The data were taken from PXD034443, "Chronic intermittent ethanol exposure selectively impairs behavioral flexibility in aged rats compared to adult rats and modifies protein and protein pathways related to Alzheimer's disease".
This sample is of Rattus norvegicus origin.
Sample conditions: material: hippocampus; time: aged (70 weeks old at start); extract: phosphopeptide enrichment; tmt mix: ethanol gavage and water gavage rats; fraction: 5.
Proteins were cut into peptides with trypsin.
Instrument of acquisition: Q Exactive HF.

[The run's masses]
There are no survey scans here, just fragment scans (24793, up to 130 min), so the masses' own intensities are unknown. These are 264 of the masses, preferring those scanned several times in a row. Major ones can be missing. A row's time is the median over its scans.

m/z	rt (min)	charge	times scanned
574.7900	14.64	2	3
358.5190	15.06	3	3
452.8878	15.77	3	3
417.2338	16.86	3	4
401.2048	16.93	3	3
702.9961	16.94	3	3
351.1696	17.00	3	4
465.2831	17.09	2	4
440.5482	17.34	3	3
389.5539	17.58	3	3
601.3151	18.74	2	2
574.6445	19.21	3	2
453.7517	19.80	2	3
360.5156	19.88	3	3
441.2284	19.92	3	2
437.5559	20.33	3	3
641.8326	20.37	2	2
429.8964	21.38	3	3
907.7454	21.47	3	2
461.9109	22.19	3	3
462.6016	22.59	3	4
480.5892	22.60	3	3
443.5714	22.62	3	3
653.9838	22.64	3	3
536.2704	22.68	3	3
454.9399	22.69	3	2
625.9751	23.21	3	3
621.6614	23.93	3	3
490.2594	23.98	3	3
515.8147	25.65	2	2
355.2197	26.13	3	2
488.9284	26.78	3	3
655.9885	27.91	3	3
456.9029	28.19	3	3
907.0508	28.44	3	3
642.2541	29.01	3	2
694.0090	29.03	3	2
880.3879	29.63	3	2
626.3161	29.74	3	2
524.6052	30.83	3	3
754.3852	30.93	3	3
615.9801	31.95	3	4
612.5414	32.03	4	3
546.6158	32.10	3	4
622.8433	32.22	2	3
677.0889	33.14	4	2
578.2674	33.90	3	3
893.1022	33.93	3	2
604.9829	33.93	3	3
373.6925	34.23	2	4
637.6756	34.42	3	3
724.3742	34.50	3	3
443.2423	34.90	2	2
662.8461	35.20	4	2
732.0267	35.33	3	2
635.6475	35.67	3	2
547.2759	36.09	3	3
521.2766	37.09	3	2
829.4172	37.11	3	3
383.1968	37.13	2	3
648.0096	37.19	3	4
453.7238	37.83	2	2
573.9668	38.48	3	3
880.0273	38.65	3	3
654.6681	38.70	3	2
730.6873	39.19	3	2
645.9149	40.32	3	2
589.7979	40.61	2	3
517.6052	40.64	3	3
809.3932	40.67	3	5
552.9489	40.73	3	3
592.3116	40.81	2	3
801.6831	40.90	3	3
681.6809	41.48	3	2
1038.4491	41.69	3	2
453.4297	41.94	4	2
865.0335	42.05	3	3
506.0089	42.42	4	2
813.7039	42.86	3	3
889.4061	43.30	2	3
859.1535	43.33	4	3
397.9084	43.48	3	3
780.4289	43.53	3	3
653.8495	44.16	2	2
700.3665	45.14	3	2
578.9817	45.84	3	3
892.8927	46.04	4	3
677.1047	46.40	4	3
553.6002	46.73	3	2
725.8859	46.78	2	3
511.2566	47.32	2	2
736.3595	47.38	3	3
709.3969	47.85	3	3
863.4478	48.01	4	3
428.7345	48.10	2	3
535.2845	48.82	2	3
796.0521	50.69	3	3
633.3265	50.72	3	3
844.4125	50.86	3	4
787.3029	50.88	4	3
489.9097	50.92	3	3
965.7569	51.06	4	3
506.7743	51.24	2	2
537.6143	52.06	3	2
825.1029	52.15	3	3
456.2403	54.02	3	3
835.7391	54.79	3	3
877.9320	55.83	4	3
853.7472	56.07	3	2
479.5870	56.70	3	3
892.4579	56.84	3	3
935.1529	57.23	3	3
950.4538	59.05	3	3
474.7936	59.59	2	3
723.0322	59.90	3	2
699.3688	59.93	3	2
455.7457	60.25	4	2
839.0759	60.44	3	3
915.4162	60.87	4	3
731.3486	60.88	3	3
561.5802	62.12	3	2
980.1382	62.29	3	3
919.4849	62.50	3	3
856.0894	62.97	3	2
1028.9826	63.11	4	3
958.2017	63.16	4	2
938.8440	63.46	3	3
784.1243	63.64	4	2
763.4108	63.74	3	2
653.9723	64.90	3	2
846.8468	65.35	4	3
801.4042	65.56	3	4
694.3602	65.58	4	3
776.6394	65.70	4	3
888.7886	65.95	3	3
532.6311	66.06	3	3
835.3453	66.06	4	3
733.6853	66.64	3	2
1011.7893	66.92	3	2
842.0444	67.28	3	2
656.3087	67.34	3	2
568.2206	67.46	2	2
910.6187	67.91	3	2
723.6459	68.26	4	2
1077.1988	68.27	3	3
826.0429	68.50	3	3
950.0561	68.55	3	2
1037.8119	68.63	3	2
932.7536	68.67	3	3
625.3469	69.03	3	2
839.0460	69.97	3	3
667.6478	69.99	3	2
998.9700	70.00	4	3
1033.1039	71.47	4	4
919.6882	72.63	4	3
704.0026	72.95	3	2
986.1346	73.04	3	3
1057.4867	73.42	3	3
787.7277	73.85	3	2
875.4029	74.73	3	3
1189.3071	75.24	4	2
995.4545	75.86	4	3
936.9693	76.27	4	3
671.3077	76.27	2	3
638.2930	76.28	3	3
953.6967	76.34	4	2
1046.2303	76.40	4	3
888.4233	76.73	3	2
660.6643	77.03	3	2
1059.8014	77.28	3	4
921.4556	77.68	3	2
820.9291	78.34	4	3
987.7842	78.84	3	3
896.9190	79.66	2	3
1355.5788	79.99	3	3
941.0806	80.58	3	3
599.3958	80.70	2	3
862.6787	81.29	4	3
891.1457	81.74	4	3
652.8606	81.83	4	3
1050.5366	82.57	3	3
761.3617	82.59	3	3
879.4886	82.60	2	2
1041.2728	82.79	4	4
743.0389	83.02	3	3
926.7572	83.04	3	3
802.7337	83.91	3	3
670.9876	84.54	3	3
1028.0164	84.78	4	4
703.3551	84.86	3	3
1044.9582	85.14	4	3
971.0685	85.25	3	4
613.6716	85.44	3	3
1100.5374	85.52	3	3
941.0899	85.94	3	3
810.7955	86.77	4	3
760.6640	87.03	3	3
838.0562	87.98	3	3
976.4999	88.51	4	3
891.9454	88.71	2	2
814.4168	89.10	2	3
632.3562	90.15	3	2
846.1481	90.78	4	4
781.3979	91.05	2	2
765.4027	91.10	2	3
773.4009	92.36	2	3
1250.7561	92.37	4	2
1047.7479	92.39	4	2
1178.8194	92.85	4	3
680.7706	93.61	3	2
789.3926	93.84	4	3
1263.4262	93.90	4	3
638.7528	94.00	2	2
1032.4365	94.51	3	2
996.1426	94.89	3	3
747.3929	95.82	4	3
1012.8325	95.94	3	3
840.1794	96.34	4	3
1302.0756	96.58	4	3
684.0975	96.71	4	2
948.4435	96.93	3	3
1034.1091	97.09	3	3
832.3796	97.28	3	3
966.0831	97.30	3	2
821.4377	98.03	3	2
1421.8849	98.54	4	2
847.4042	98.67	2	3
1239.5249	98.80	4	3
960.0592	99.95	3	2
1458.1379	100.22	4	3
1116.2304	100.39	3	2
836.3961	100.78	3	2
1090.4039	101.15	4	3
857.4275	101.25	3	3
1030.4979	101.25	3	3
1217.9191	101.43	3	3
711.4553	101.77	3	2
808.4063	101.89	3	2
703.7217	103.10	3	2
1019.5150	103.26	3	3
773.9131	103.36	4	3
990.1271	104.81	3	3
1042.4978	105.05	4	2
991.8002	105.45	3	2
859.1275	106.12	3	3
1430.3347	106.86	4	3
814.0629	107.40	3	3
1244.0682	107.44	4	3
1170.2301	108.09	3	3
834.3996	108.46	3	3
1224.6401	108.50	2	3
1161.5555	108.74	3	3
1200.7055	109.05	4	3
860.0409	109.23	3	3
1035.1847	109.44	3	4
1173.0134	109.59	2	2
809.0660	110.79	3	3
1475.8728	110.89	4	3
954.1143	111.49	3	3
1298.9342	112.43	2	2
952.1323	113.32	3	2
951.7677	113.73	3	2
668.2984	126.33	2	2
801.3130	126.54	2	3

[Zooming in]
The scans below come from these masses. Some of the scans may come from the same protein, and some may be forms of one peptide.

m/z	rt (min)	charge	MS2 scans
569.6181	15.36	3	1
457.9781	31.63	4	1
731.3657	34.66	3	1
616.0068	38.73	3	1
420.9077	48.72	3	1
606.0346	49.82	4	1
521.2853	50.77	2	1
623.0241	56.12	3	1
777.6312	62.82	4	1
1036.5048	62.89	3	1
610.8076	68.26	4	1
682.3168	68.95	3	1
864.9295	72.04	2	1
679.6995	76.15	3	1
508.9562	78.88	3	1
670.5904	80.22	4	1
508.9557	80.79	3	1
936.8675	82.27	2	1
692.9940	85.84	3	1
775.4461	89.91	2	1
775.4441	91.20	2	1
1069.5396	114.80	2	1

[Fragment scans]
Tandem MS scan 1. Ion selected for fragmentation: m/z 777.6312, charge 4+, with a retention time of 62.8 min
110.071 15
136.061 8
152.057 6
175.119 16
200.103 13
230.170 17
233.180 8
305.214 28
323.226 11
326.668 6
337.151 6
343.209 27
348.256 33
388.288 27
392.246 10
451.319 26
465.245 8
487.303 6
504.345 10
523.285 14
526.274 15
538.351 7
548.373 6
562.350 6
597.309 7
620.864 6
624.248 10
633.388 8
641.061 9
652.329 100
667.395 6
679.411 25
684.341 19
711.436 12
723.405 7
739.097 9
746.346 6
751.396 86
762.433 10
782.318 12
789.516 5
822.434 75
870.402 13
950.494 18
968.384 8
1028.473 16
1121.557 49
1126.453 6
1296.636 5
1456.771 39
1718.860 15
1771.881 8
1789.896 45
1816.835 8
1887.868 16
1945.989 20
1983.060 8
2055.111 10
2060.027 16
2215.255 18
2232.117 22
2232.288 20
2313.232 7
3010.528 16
Peptide: (tmtpro)-SMEVAQNGVAK(tmtpro)EEGTGESAGGS(ph)PAR
Probability: 99%
From: Syntaphilin (Snph, B5DF41)
Fragment annotation:
y1	175.119
internal AQ	200.103
cleaved tag	305.214
y3	343.209
b1	392.246
internal AK(tmtpro)	504.345
b2	523.285
y6-98	526.274
internal K(tmtpro)E	562.350
y7-98	597.309
y6	624.248
internal AK(tmtpro)E	633.388
b3	652.329
y8-98	684.341
a4	723.405
b4	751.396
internal AK(tmtpro)EE	762.433
y8	782.318
b5	822.434
y10-98	870.402
b6	950.494
y10	968.384
y12-98	1028.473
b8	1121.557
y12	1126.453
y15-98	1718.860
y16-98	1789.896
y15	1816.835
y16	1887.868
y18-98	1945.989
y19-98	2060.027

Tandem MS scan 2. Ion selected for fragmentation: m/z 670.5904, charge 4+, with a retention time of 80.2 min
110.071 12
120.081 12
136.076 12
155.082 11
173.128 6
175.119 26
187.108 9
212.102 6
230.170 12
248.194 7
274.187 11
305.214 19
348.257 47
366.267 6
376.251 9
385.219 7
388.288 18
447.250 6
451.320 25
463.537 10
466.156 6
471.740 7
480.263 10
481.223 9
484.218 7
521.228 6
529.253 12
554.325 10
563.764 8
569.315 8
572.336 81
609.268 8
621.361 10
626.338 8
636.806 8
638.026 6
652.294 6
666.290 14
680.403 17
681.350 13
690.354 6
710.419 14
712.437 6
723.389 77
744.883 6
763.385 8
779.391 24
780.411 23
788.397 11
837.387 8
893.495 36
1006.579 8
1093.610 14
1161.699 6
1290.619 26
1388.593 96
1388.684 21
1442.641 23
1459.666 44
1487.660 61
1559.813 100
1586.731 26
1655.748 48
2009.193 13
Peptide: (tmtpro)-RNS(ph)TVDC(cam)NGVVSLIGPGSHIGR
Probability: 70%
Runners-up: (tmtpro)-RNST(ph)VDC(cam)NGVVSLIGPGSHIGR (confidence 30%)
From: Sodium channel protein type 8 subunit alpha (Scn8a, O88420)
Fragment annotation (top candidate):
H immonium	110.071
internal GP	155.082
y1	175.119
internal VS	187.108
internal GPG	212.102
cleaved tag	305.214
y9^2	447.250
b5^2	471.740
b6-98^2	480.263
b6^2	529.253
y5	569.315
b7^2	609.268
y6	626.338
b8^2	666.290
y7	723.389
b11-98^2	744.883
y8-17	763.385
y8	780.411
b12-98^2	788.397
b12^2	837.387
y9	893.495
y10	1006.579
y11	1093.610
b9-98	1290.619
b9	1388.593
a10	1459.666
b10	1487.660
b11	1586.731
b12-18	1655.748

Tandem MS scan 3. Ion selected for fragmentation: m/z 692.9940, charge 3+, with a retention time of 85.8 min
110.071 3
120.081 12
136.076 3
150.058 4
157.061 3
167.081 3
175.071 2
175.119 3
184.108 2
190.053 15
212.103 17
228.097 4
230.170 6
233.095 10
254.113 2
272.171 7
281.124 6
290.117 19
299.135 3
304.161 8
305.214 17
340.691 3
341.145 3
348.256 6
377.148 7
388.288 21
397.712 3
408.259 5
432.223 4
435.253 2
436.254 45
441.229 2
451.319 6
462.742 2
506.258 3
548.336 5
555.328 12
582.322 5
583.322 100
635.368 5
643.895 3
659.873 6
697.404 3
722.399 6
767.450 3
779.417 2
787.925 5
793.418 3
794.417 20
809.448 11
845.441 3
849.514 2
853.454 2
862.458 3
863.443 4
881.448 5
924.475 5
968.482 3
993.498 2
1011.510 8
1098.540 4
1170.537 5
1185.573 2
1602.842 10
Peptide: (tmtpro)-MFPNSSSDK(tmtpro)SGT(ph)M
Probability: 95%
From: SLIT-ROBO Rho GTPase activating protein 3 (Srgap3, A0A8I6GHT9)
Fragment annotation:
F immonium	120.081
y1	150.058
internal SS-18	157.061
internal SS	175.071
internal PN-28	184.108
internal PN	212.103
y2-98	233.095
internal PNS-18	281.124
y3-98	290.117
internal PNS	299.135
cleaved tag	305.214
y4-98	377.148
a1	408.259
b1	436.254
y6-98^2	462.742
y7-98^2	506.258
internal DK(tmtpro)	548.336
a2	555.328
b2	583.322
internal SDK(tmtpro)	635.368
internal SSDK(tmtpro)	722.399
b9-17^2	793.418
b4	794.417
y5-98	809.448
b10^2	845.441
a5	853.454
b5-18	863.443
b5	881.448
y6-98	924.475
b6	968.482
y7-98	1011.510
y8-98	1098.540
b8	1170.537
y9-98	1185.573
b9	1602.842

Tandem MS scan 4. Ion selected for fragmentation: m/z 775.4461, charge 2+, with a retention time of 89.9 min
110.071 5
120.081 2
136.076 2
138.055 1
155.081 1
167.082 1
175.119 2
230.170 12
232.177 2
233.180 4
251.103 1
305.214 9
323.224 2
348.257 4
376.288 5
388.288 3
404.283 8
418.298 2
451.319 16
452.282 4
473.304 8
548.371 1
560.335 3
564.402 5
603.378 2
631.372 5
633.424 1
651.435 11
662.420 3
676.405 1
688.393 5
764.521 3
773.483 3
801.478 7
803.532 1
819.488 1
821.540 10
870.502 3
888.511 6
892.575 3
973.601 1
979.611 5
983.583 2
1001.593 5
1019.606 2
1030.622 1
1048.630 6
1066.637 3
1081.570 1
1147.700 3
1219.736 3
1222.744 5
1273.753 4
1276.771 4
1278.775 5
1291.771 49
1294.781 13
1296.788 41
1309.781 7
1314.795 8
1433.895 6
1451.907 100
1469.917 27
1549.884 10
Peptide: (tmtpro)-VS(ph)SAGLSLK(tmtpro)
Probability: 98%
From: Alpha-internexin (Ina, P23565)
Fragment annotation:
cleaved tag	305.214
a1	376.288
b1	404.283
y1	451.319
b2-98	473.304
b3-98	560.335
y2	564.402
b4-98	631.372
y3-18	633.424
y3	651.435
b5-98	688.393
y4	764.521
b6-98	801.478
y5-18	803.532
y5	821.540
b7-98	888.511
y6	892.575
y7	979.611
b8-98	1001.593
y8-98	1048.630
b8-18	1081.570
precursor	1549.884

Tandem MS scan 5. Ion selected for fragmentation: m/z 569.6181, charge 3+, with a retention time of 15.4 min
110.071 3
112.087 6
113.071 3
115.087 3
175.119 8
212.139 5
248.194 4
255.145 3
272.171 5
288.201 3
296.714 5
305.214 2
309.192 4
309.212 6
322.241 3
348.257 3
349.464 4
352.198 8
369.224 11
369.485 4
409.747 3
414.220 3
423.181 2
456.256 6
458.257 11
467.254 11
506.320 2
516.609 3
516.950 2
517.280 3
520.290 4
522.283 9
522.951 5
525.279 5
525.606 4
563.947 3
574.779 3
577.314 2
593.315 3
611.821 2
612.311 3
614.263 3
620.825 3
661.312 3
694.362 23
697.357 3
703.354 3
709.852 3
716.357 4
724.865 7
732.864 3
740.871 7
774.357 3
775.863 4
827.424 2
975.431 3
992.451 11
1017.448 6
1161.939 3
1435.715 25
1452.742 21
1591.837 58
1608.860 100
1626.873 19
Peptide: (tmtpro)-RRS(ph)GGDTHSPPR
Probability: 95%
From: SLIT-ROBO Rho GTPase activating protein 3 (Srgap3, A0A8I6GHT9)
Fragment annotation:
H immonium	110.071
R-17 immonium	112.087
y1	175.119
y2-17	255.145
y2	272.171
cleaved tag	305.214
b2^2	309.212
y3-17	352.198
y3	369.224
y4	456.256
b6-98^2	458.257
precursor-17^3	563.947
y11-98^2	574.779
b8-98^2	577.314
y5	593.315
b9-98^2	620.825
y6	694.362
y10-98	992.451

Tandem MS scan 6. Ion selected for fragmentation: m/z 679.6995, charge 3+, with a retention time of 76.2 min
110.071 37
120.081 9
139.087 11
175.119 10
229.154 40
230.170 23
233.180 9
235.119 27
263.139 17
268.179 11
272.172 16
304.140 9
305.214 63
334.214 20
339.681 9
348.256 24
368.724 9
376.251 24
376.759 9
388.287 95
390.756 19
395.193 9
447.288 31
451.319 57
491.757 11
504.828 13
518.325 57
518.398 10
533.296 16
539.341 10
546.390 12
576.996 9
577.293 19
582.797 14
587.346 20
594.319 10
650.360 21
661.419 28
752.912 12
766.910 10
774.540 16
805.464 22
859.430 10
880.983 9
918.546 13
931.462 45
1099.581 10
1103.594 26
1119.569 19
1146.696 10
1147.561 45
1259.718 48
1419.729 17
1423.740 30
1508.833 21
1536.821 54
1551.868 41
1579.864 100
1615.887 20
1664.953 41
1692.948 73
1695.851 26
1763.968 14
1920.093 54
Peptide: (tmtpro)-AAAC(cam)PSS(ph)PHK(tmtpro)IPL
Probability: 90%
Runners-up: (tmtpro)-AAAC(cam)PS(ph)SPHK(tmtpro)IPL (confidence 10%)
From: SLIT-ROBO Rho GTPase activating protein 3 (Srgap3, A0A8I6GHT9)
Fragment annotation (top candidate):
H immonium	110.071
y2	229.154
cleaved tag	305.214
a1	348.256
b1	376.251
b2	447.288
y6^2	504.828
b3	518.325
y7-98^2	539.341
y4	774.540
b7-98	931.462
b10	1695.851

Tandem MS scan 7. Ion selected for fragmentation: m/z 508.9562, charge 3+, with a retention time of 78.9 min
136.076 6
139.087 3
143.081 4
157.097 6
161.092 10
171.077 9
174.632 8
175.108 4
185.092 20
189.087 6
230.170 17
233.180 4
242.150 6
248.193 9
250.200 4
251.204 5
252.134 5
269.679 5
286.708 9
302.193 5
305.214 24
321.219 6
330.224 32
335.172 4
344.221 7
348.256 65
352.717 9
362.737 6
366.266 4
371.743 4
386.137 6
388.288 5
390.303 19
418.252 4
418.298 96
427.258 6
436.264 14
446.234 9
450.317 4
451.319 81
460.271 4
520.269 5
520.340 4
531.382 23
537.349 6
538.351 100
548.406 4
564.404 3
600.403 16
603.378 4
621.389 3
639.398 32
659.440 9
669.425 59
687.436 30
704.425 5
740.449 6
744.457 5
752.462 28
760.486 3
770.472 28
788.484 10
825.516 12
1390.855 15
Peptide: (tmtpro)-ILS(ph)STTSK(tmtpro)
Probability: 85%
Runners-up: (tmtpro)-ILSS(ph)TTSK(tmtpro) (confidence 15%)
From: Alpha-internexin (Ina, P23565)
Fragment annotation (top candidate):
internal ST-28	161.092
internal ST-18	171.077
internal ST	189.087
y2^2	269.679
cleaved tag	305.214
a1	390.303
b1	418.298
y1	451.319
y2-18	520.340
b2	531.382
y2	538.351
b3-98	600.403
y3-18	621.389
y3	639.398
b4-98	687.436
y4	740.449
b5-98	788.484

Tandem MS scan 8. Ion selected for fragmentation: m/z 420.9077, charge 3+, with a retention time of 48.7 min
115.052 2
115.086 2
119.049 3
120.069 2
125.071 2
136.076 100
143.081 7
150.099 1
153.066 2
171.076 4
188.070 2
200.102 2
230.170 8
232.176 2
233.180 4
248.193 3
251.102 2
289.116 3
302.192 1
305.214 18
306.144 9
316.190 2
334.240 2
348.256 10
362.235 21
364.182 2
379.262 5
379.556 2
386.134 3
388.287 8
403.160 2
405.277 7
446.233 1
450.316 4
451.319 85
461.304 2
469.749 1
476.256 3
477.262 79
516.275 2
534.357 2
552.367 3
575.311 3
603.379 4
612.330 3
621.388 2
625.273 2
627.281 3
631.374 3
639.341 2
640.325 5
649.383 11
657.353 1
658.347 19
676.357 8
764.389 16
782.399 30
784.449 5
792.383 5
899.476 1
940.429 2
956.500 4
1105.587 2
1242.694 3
Peptide: no peptide assigned

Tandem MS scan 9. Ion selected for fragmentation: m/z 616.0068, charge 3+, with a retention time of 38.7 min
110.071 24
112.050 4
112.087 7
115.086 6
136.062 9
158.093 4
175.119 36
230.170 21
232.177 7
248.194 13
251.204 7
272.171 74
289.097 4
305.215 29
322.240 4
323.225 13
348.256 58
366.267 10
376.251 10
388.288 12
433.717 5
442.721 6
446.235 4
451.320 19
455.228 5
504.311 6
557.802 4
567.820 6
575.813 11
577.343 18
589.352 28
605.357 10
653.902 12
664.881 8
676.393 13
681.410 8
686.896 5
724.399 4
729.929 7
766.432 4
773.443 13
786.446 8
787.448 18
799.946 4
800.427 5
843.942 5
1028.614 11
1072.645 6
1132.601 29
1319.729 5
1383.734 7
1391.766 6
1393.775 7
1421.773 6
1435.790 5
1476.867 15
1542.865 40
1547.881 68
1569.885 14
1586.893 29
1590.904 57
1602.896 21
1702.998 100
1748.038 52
Peptide: (tmtpro)-AQTAPTK(tmtpro)TS(ph)PR
Probability: 95%
From: E3 ubiquitin-protein ligase TRIP12 (Trip12, F1LP64)
Fragment annotation:
R-17 immonium	112.087
y1-17	158.093
y1	175.119
y2	272.171
cleaved tag	305.215
a1	348.256
b1	376.251
b2	504.311
b3	605.357
b7^2	653.902
b4	676.393
y10-98^2	686.896
b5	773.443
y7-98	1072.645
b9-98	1476.867

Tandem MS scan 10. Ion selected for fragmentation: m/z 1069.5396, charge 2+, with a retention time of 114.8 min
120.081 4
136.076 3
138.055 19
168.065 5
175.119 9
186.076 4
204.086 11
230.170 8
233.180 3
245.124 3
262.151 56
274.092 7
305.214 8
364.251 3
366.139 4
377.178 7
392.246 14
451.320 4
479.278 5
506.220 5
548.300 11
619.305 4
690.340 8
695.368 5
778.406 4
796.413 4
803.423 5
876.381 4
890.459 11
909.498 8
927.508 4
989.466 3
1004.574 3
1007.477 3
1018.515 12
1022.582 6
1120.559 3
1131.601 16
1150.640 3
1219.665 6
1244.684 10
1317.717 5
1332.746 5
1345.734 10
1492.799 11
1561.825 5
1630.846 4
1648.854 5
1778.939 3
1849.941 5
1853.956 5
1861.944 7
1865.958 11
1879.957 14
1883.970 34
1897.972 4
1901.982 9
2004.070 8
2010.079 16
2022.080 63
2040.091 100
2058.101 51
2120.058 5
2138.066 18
Peptide: (tmtpro)-SSS(ph)FTLLQSLAIEDSR
Probability: 99%
From: HECT domain E3 ubiquitin protein ligase 4 (Hectd4, A0A8I5ZZM0)
Fragment annotation:
F immonium	120.081
y1	175.119
y2-17	245.124
y2	262.151
cleaved tag	305.214
a1	364.251
y3	377.178
b1	392.246
b2	479.278
y4	506.220
b3-98	548.300
y5	619.305
y6	690.340
b4-98	695.368
b5-98	796.413
y7	803.423
b5-18	876.381
y8	890.459
b6-98	909.498
b6-18	989.466
b6	1007.477
y9	1018.515
b7-98	1022.582
b7	1120.559
y10	1131.601
b8-98	1150.640
y11	1244.684
y12	1345.734
y13	1492.799
y14-98	1561.825
y15-98	1648.854
b14-98	1778.939
precursor	2138.066

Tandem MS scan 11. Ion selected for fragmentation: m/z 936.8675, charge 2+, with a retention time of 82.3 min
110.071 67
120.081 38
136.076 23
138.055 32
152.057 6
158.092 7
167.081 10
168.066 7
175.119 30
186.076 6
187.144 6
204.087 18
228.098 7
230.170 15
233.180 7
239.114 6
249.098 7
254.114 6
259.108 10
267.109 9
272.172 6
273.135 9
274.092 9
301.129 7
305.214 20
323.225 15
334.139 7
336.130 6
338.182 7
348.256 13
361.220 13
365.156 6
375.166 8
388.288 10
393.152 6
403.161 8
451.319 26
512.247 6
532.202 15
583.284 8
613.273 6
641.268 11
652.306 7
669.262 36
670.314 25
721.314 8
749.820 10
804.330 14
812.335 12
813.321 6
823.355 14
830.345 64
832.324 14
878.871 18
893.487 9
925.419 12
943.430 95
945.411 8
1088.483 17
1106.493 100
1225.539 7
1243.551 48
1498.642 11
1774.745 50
Peptide: (ac)-SFGS(ph)EHYLC(cam)SASSYR
Probability: 99%
From: Alpha-internexin (Ina, P23565)
Fragment annotation:
H immonium	110.071
F immonium	120.081
Y immonium	136.076
y1-17	158.092
y1	175.119
internal EH-28	239.114
internal EH-18	249.098
b2-18	259.108
internal EH	267.109
internal HY-28	273.135
internal HY	301.129
b3	334.139
y2	338.182
b4-98	403.161
y4	512.247
b5-98	532.202
y5	583.284
y10-18^2	613.273
y6-18	652.306
b6-98	669.262
y6	670.314
y12-98^2	721.314
y13-98^2	749.820
y7-18	812.335
y7-17	813.321
y14-98^2	823.355
y7	830.345
b7-98	832.324
y8-18	925.419
y8	943.430
b8-98	945.411
y9-18	1088.483
y9	1106.493
y10-18	1225.539
y10	1243.551
y13-98	1498.642

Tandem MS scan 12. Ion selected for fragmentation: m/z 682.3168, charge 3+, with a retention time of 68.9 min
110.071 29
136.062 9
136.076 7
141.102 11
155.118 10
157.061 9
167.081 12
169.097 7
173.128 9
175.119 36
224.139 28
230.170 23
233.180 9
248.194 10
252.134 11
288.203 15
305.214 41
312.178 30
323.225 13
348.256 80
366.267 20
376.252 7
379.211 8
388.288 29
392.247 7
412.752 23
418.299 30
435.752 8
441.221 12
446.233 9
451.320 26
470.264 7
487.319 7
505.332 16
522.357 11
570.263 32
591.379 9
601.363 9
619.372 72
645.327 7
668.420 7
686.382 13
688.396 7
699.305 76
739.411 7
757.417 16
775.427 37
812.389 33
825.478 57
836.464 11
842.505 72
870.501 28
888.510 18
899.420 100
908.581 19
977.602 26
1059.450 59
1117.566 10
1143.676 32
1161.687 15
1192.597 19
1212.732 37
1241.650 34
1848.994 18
Peptide: (tmtpro)-LSNSS(ph)LC(cam)SIEEEHR
Probability: 60%
Runners-up: (tmtpro)-LSNS(ph)SLC(cam)SIEEEHR (confidence 35%)
From: Ral GTPase-activating protein subunit alpha-2 (Ralgapa2, P86411)
Fragment annotation (top candidate):
H immonium	110.071
y1	175.119
cleaved tag	305.214
y2	312.178
b1	418.299
y3	441.221
b2-18	487.319
b2	505.332
y4	570.263
a3	591.379
b3-18	601.363
b3	619.372
b4-18	688.396
y5	699.305
b5-98	775.427
y6	812.389
b6-98	888.510
y7	899.420
y8	1059.450

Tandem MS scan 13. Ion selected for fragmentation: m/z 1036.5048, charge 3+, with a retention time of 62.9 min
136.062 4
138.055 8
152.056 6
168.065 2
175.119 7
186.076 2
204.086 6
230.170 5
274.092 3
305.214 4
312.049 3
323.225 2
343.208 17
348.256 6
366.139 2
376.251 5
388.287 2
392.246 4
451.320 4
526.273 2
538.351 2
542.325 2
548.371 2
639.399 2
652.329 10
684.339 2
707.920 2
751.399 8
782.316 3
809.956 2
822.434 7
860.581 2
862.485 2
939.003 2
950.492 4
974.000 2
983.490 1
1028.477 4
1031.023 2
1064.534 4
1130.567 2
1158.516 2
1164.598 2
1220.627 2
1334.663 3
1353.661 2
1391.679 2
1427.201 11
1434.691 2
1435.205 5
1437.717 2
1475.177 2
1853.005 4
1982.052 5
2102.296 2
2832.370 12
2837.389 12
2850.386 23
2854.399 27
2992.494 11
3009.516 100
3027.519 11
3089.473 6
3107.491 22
Same neutral mass as scan 1, in a different charge state and at about the same time. The peaks in common include that scan's b1, b3, b4, b5, b6, y1, y3 and y8.
Peptide: (tmtpro)-SMEVAQNGVAK(tmtpro)EEGTGESAGGS(ph)PAR
Probability: 95%
From: Syntaphilin (Snph, B5DF41)
Fragment annotation:
y1	175.119
cleaved tag	305.214
y3	343.208
b1	392.246
y6-98	526.273
b3	652.329
y8-98	684.339
b4	751.399
y8	782.316
b5	822.434
b11^2	862.485
b6	950.492
y12-98	1028.477
b7	1064.534
b9	1220.627
b12	1853.005
b13	1982.052
precursor	3107.491

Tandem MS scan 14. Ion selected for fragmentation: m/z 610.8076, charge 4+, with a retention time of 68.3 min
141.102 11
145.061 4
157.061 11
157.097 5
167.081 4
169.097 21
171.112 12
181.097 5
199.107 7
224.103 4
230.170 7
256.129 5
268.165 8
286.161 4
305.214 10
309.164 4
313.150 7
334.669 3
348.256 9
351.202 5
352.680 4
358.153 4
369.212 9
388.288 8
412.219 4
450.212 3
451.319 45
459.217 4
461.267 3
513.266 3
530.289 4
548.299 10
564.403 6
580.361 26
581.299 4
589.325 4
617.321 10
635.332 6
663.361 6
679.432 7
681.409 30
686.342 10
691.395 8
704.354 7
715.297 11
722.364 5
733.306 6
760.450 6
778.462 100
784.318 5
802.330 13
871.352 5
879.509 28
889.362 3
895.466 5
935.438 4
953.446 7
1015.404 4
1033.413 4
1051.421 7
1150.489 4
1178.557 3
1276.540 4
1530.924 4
Peptide: (tmtpro)-SS(ph)SSSSSGVGSPAVTPTEK(tmtpro)
Probability: 60%
Runners-up: (tmtpro)-S(ph)SSSSSSGVGSPAVTPTEK(tmtpro) (confidence 20%); (tmtpro)-SSS(ph)SSSSGVGSPAVTPTEK(tmtpro) (confidence 15%)
From: SLIT-ROBO Rho GTPase activating protein 3 (Srgap3, A0A8I6GHT9)
Fragment annotation (top candidate):
internal PA-28	141.102
internal SG	145.061
internal GV	157.097
internal PA	169.097
internal AV	171.112
internal TP-18	181.097
internal TP	199.107
internal SPA	256.129
internal PAV	268.165
cleaved tag	305.214
internal GSPA	313.150
internal PAVT	369.212
y1	451.319
b2-98	461.267
b3-98	548.299
y2	580.361
b4-98	635.332
y3	681.409
b4-18	715.297
b5-98	722.364
b4	733.306
y4-18	760.450
y4	778.462
b5-18	802.330
y5	879.509
b6-18	889.362
b8-98	953.446
b8-18	1033.413
b8	1051.421
b9	1150.489
b11-18	1276.540

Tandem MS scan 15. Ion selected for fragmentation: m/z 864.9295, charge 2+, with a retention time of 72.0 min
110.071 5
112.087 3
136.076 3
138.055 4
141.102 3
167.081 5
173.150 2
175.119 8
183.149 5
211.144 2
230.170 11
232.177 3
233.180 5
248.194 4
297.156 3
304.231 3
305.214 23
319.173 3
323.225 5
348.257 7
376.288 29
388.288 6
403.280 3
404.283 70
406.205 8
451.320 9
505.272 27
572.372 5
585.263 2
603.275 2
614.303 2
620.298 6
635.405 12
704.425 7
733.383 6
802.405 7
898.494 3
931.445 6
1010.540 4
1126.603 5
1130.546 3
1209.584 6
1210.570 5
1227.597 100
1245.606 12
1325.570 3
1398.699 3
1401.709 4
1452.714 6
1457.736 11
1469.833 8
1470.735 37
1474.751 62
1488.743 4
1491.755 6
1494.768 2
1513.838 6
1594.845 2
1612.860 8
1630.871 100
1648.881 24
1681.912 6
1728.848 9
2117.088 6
Peptide: (tmtpro)-VPAQES(ph)LDVSGSR
Probability: 99%
From: Cyclin-dependent kinase inhibitor 1B (Cdkn1b, A0ABK0LCD0)
Fragment annotation:
R-17 immonium	112.087
y1	175.119
internal PAQ	297.156
cleaved tag	305.214
y3	319.173
a1	376.288
b1	404.283
y4	406.205
y5	505.272
b3	572.372
y6-17	603.275
y12-98^2	614.303
y6	620.298
y7	733.383
y8-98	802.405
b6-98	898.494
y9-98	931.445
b8-98	1126.603
y11-98	1130.546
y12-98	1227.597
y12	1325.570
precursor	1728.848

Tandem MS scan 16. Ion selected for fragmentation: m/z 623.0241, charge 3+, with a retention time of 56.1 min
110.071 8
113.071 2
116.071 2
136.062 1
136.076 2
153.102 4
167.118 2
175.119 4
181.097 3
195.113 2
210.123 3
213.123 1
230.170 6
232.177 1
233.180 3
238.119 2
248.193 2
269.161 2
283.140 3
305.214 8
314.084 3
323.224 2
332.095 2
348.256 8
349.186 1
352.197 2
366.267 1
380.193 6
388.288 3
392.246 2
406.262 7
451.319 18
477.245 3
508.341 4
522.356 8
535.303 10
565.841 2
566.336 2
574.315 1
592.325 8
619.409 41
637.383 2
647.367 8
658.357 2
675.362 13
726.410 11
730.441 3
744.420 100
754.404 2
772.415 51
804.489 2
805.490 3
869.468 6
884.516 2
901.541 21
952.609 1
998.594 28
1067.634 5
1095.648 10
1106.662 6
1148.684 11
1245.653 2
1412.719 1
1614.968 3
Peptide: no reliable match

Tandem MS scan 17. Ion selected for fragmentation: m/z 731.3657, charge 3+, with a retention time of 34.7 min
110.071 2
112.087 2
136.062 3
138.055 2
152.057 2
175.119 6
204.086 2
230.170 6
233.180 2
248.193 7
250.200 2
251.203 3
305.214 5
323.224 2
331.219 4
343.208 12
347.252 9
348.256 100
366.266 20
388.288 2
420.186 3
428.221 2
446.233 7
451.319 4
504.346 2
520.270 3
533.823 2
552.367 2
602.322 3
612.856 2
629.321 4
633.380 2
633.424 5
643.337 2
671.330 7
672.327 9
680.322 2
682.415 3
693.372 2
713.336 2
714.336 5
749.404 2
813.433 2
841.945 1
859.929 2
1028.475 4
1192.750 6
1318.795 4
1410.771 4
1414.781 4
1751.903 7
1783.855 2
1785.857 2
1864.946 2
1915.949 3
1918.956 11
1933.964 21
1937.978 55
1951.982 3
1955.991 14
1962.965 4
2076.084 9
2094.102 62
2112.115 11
Peptide: (tmtpro)-AK(tmtpro)EEGTGESAGGS(ph)PAR
Probability: 90%
From: Syntaphilin (Snph, B5DF41)
Fragment annotation:
R-17 immonium	112.087
y1	175.119
cleaved tag	305.214
y3	343.208
a1	348.256
b4^2	533.823
b6^2	612.856
b9^2	749.404
b11^2	813.433
b12^2	841.945
y15-98^2	859.929
y12-98	1028.475
b8	1410.771
b13-98	1751.903

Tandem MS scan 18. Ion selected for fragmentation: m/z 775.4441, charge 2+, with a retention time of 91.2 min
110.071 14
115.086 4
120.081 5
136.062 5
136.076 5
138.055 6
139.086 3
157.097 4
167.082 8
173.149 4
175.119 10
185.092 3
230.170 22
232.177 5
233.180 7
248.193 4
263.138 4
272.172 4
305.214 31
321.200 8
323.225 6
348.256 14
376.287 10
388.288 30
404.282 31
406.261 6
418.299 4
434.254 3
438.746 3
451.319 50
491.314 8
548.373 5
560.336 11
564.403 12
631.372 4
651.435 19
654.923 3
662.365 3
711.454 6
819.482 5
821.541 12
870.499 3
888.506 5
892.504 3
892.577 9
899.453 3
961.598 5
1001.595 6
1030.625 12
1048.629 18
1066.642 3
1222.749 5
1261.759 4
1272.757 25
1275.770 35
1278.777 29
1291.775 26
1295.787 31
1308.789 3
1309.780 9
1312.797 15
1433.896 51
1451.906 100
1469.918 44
Same precursor as scan 4. A modification may sit on another residue here, which would move the fragments between the two sites. Shared peaks include scan 4's b1, y1, y2, y3, y5 and y6.
Peptide: (tmtpro)-VSS(ph)AGLSLK(tmtpro)
Probability: 99%
From: Alpha-internexin (Ina, P23565)
Fragment annotation:
cleaved tag	305.214
a1	376.287
b1	404.282
y1	451.319
b2	491.314
b3-98	560.336
y2	564.403
b4-98	631.372
y3	651.435
y5	821.541
b7-98	888.506
y6	892.577
b6	899.453
y7-98	961.598
b8-98	1001.595
y8-98	1048.629

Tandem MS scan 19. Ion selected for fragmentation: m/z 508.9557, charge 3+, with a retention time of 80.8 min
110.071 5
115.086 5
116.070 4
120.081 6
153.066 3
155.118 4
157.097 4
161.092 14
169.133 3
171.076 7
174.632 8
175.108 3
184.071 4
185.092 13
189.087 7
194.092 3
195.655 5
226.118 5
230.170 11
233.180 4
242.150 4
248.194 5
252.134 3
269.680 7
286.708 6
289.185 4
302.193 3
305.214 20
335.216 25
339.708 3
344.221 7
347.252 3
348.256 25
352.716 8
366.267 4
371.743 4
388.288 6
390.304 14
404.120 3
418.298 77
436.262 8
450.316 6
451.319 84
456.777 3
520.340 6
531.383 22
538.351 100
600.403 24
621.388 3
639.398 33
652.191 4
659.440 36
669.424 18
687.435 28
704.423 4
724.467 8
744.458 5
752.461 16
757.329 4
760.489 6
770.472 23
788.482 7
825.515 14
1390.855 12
The same precursor as scan 7, but 2 min later. The peaks in common include that scan's b1, b2, y1, y2, y2^2 and y3.
Peptide: (tmtpro)-ILS(ph)STTSK(tmtpro)
Probability: 85%
Runners-up: (tmtpro)-ILSS(ph)TTSK(tmtpro) (confidence 15%)
From: Alpha-internexin (Ina, P23565)
Fragment annotation (top candidate):
internal ST-28	161.092
internal ST-18	171.076
internal ST	189.087
y2^2	269.680
cleaved tag	305.214
a1	390.304
b1	418.298
y1	451.319
y2-18	520.340
b2	531.383
y2	538.351
b3-98	600.403
y3-18	621.388
y3	639.398
b4-98	687.435
b5-98	788.482

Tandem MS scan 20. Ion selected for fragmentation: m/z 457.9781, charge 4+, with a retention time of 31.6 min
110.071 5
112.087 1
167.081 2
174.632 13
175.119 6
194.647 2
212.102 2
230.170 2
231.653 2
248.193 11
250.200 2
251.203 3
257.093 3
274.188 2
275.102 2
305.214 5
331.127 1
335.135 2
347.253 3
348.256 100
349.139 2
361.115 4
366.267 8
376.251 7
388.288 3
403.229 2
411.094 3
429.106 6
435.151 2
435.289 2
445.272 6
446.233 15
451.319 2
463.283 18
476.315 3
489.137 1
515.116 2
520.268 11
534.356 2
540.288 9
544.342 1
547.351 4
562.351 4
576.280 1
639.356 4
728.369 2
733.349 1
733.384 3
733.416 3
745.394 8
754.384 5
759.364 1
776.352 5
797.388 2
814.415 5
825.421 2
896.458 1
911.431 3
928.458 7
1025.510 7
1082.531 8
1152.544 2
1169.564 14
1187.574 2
Peptide: (tmtpro)-ASVSGPNS(ph)PSETRR
Probability: 98%
From: E3 ubiquitin-protein ligase Midline-1 (Mid1, P82458)
Fragment annotation:
R-17 immonium	112.087
y1	175.119
internal PN	212.102
cleaved tag	305.214
a1	348.256
b1	376.251
a2	435.289
b2-18	445.272
b2	463.283
a3	534.356
b3-18	544.342
b3	562.351
y6-17	728.369
y6	745.394
y7-98	814.415
y8-98	928.458
y9-98	1025.510
y10-98	1082.531
y11-98	1169.564

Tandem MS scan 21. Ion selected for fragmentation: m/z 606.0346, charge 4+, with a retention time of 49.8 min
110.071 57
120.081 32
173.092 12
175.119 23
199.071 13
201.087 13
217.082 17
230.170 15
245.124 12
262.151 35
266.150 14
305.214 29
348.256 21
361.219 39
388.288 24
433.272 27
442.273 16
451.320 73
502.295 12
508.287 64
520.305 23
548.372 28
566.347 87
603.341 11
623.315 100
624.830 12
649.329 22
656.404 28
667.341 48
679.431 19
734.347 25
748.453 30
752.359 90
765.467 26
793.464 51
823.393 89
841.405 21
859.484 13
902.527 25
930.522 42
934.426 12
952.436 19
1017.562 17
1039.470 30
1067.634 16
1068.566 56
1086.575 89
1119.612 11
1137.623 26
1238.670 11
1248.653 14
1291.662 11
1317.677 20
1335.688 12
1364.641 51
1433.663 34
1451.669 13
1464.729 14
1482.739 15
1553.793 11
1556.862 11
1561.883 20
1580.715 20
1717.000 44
Peptide: (tmtpro)-HTLHHSS(ph)PTSEAEDFVSR
Probability: 80%
Runners-up: (tmtpro)-HTLHHS(ph)SPTSEAEDFVSR (confidence 10%); (tmtpro)-HTLHHSSPT(ph)SEAEDFVSR (confidence 5%)
From: Netrin receptor UNC5A (Unc5a, O08721)
Fragment annotation (top candidate):
H immonium	110.071
F immonium	120.081
internal EA-28	173.092
y1	175.119
internal SE-18	199.071
internal EA	201.087
internal SE	217.082
y2-17	245.124
y2	262.151
cleaved tag	305.214
y3	361.219
b1	442.273
y4	508.287
y5	623.315
b3	656.404
y6-18	734.347
y6	752.359
a4	765.467
b4	793.464
y7	823.393
a5	902.527
b5	930.522
y8-18	934.426
y8	952.436
b6	1017.562
y9	1039.470
b7-98	1086.575
b9-18	1364.641
b10-18	1451.669
b11-18	1580.715

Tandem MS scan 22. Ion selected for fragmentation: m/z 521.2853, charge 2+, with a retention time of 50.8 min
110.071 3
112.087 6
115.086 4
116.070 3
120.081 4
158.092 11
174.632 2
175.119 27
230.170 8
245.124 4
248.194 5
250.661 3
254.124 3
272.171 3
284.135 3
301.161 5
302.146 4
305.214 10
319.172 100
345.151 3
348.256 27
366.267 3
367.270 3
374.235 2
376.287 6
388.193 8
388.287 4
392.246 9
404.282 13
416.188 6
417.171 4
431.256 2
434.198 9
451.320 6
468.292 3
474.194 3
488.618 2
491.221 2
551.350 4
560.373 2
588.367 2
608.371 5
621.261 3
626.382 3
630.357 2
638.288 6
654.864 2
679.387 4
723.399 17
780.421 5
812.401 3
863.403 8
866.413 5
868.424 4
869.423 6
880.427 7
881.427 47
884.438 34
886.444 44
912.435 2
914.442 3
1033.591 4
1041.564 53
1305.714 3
Peptide: (tmtpro)-VFGDGSR
Probability: 99%
From: Alpha-internexin (Ina, P23565)
Fragment annotation:
R-17 immonium	112.087
F immonium	120.081
y1-17	158.092
y1	175.119
y2-17	245.124
y3-18	301.161
y3-17	302.146
cleaved tag	305.214
y3	319.172
a1	376.287
b1	404.282
y4-18	416.188
y4-17	417.171
y4	434.198
y5-17	474.194
y5	491.221
b2	551.350
b3	608.371
y6-17	621.261
y6	638.288
b4	723.399
b5	780.421
precursor	1041.564

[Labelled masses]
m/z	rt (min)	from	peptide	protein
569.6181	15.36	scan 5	(tmtpro)-RRS(ph)GGDTHSPPR	Srgap3
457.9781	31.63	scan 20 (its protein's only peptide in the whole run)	(tmtpro)-ASVSGPNS(ph)PSETRR	Mid1 (rests on one peptide)
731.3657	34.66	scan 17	(tmtpro)-AK(tmtpro)EEGTGESAGGS(ph)PAR	Snph
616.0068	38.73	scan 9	(tmtpro)-AQTAPTK(tmtpro)TS(ph)PR	Trip12
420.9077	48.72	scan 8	no label	-
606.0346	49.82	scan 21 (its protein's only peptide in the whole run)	(tmtpro)-HTLHHSS(ph)PTSEAEDFVSR (site uncertain)	Unc5a (rests on one peptide)
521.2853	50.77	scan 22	(tmtpro)-VFGDGSR	Ina
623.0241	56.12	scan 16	no label	-
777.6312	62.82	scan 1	(tmtpro)-SMEVAQNGVAK(tmtpro)EEGTGESAGGS(ph)PAR	Snph
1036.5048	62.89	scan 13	(tmtpro)-SMEVAQNGVAK(tmtpro)EEGTGESAGGS(ph)PAR	Snph
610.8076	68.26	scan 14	(tmtpro)-SS(ph)SSSSSGVGSPAVTPTEK(tmtpro) (site uncertain)	Srgap3
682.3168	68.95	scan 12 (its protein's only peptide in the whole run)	(tmtpro)-LSNSS(ph)LC(cam)SIEEEHR (site uncertain)	Ralgapa2 (rests on one peptide)
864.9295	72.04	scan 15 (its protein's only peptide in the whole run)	(tmtpro)-VPAQES(ph)LDVSGSR	Cdkn1b (rests on one peptide)
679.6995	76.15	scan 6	(tmtpro)-AAAC(cam)PSS(ph)PHK(tmtpro)IPL (site uncertain)	Srgap3
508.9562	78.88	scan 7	(tmtpro)-ILS(ph)STTSK(tmtpro) (site uncertain)	Ina
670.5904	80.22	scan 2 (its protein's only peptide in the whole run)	(tmtpro)-RNS(ph)TVDC(cam)NGVVSLIGPGSHIGR (site uncertain)	Scn8a (rests on one peptide)
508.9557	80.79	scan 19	(tmtpro)-ILS(ph)STTSK(tmtpro) (site uncertain)	Ina
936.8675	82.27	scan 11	(ac)-SFGS(ph)EHYLC(cam)SASSYR	Ina
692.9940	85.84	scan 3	(tmtpro)-MFPNSSSDK(tmtpro)SGT(ph)M	Srgap3
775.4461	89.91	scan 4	(tmtpro)-VS(ph)SAGLSLK(tmtpro)	Ina
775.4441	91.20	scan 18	(tmtpro)-VSS(ph)AGLSLK(tmtpro)	Ina
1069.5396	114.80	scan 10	(tmtpro)-SSS(ph)FTLLQSLAIEDSR	Hectd4

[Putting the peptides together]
- Scans 1, 13 and 17: 2 peptides of Syntaphilin (Snph, B5DF41). These scans cover residues 183-207 of its 504 residues.
- Scans 3, 5, 6 and 14: 4 peptides of SLIT-ROBO Rho GTPase activating protein 3 (Srgap3, A0A8I6GHT9). These scans cover residues 871-882, 894-906 and 1073-1104 of its 1104 residues.
- Scans 4, 7, 11, 18, 19 and 22: 4 peptides of Alpha-internexin (Ina, P23565). These scans cover residues 2-16, 18-24 and 431-447 of its 505 residues.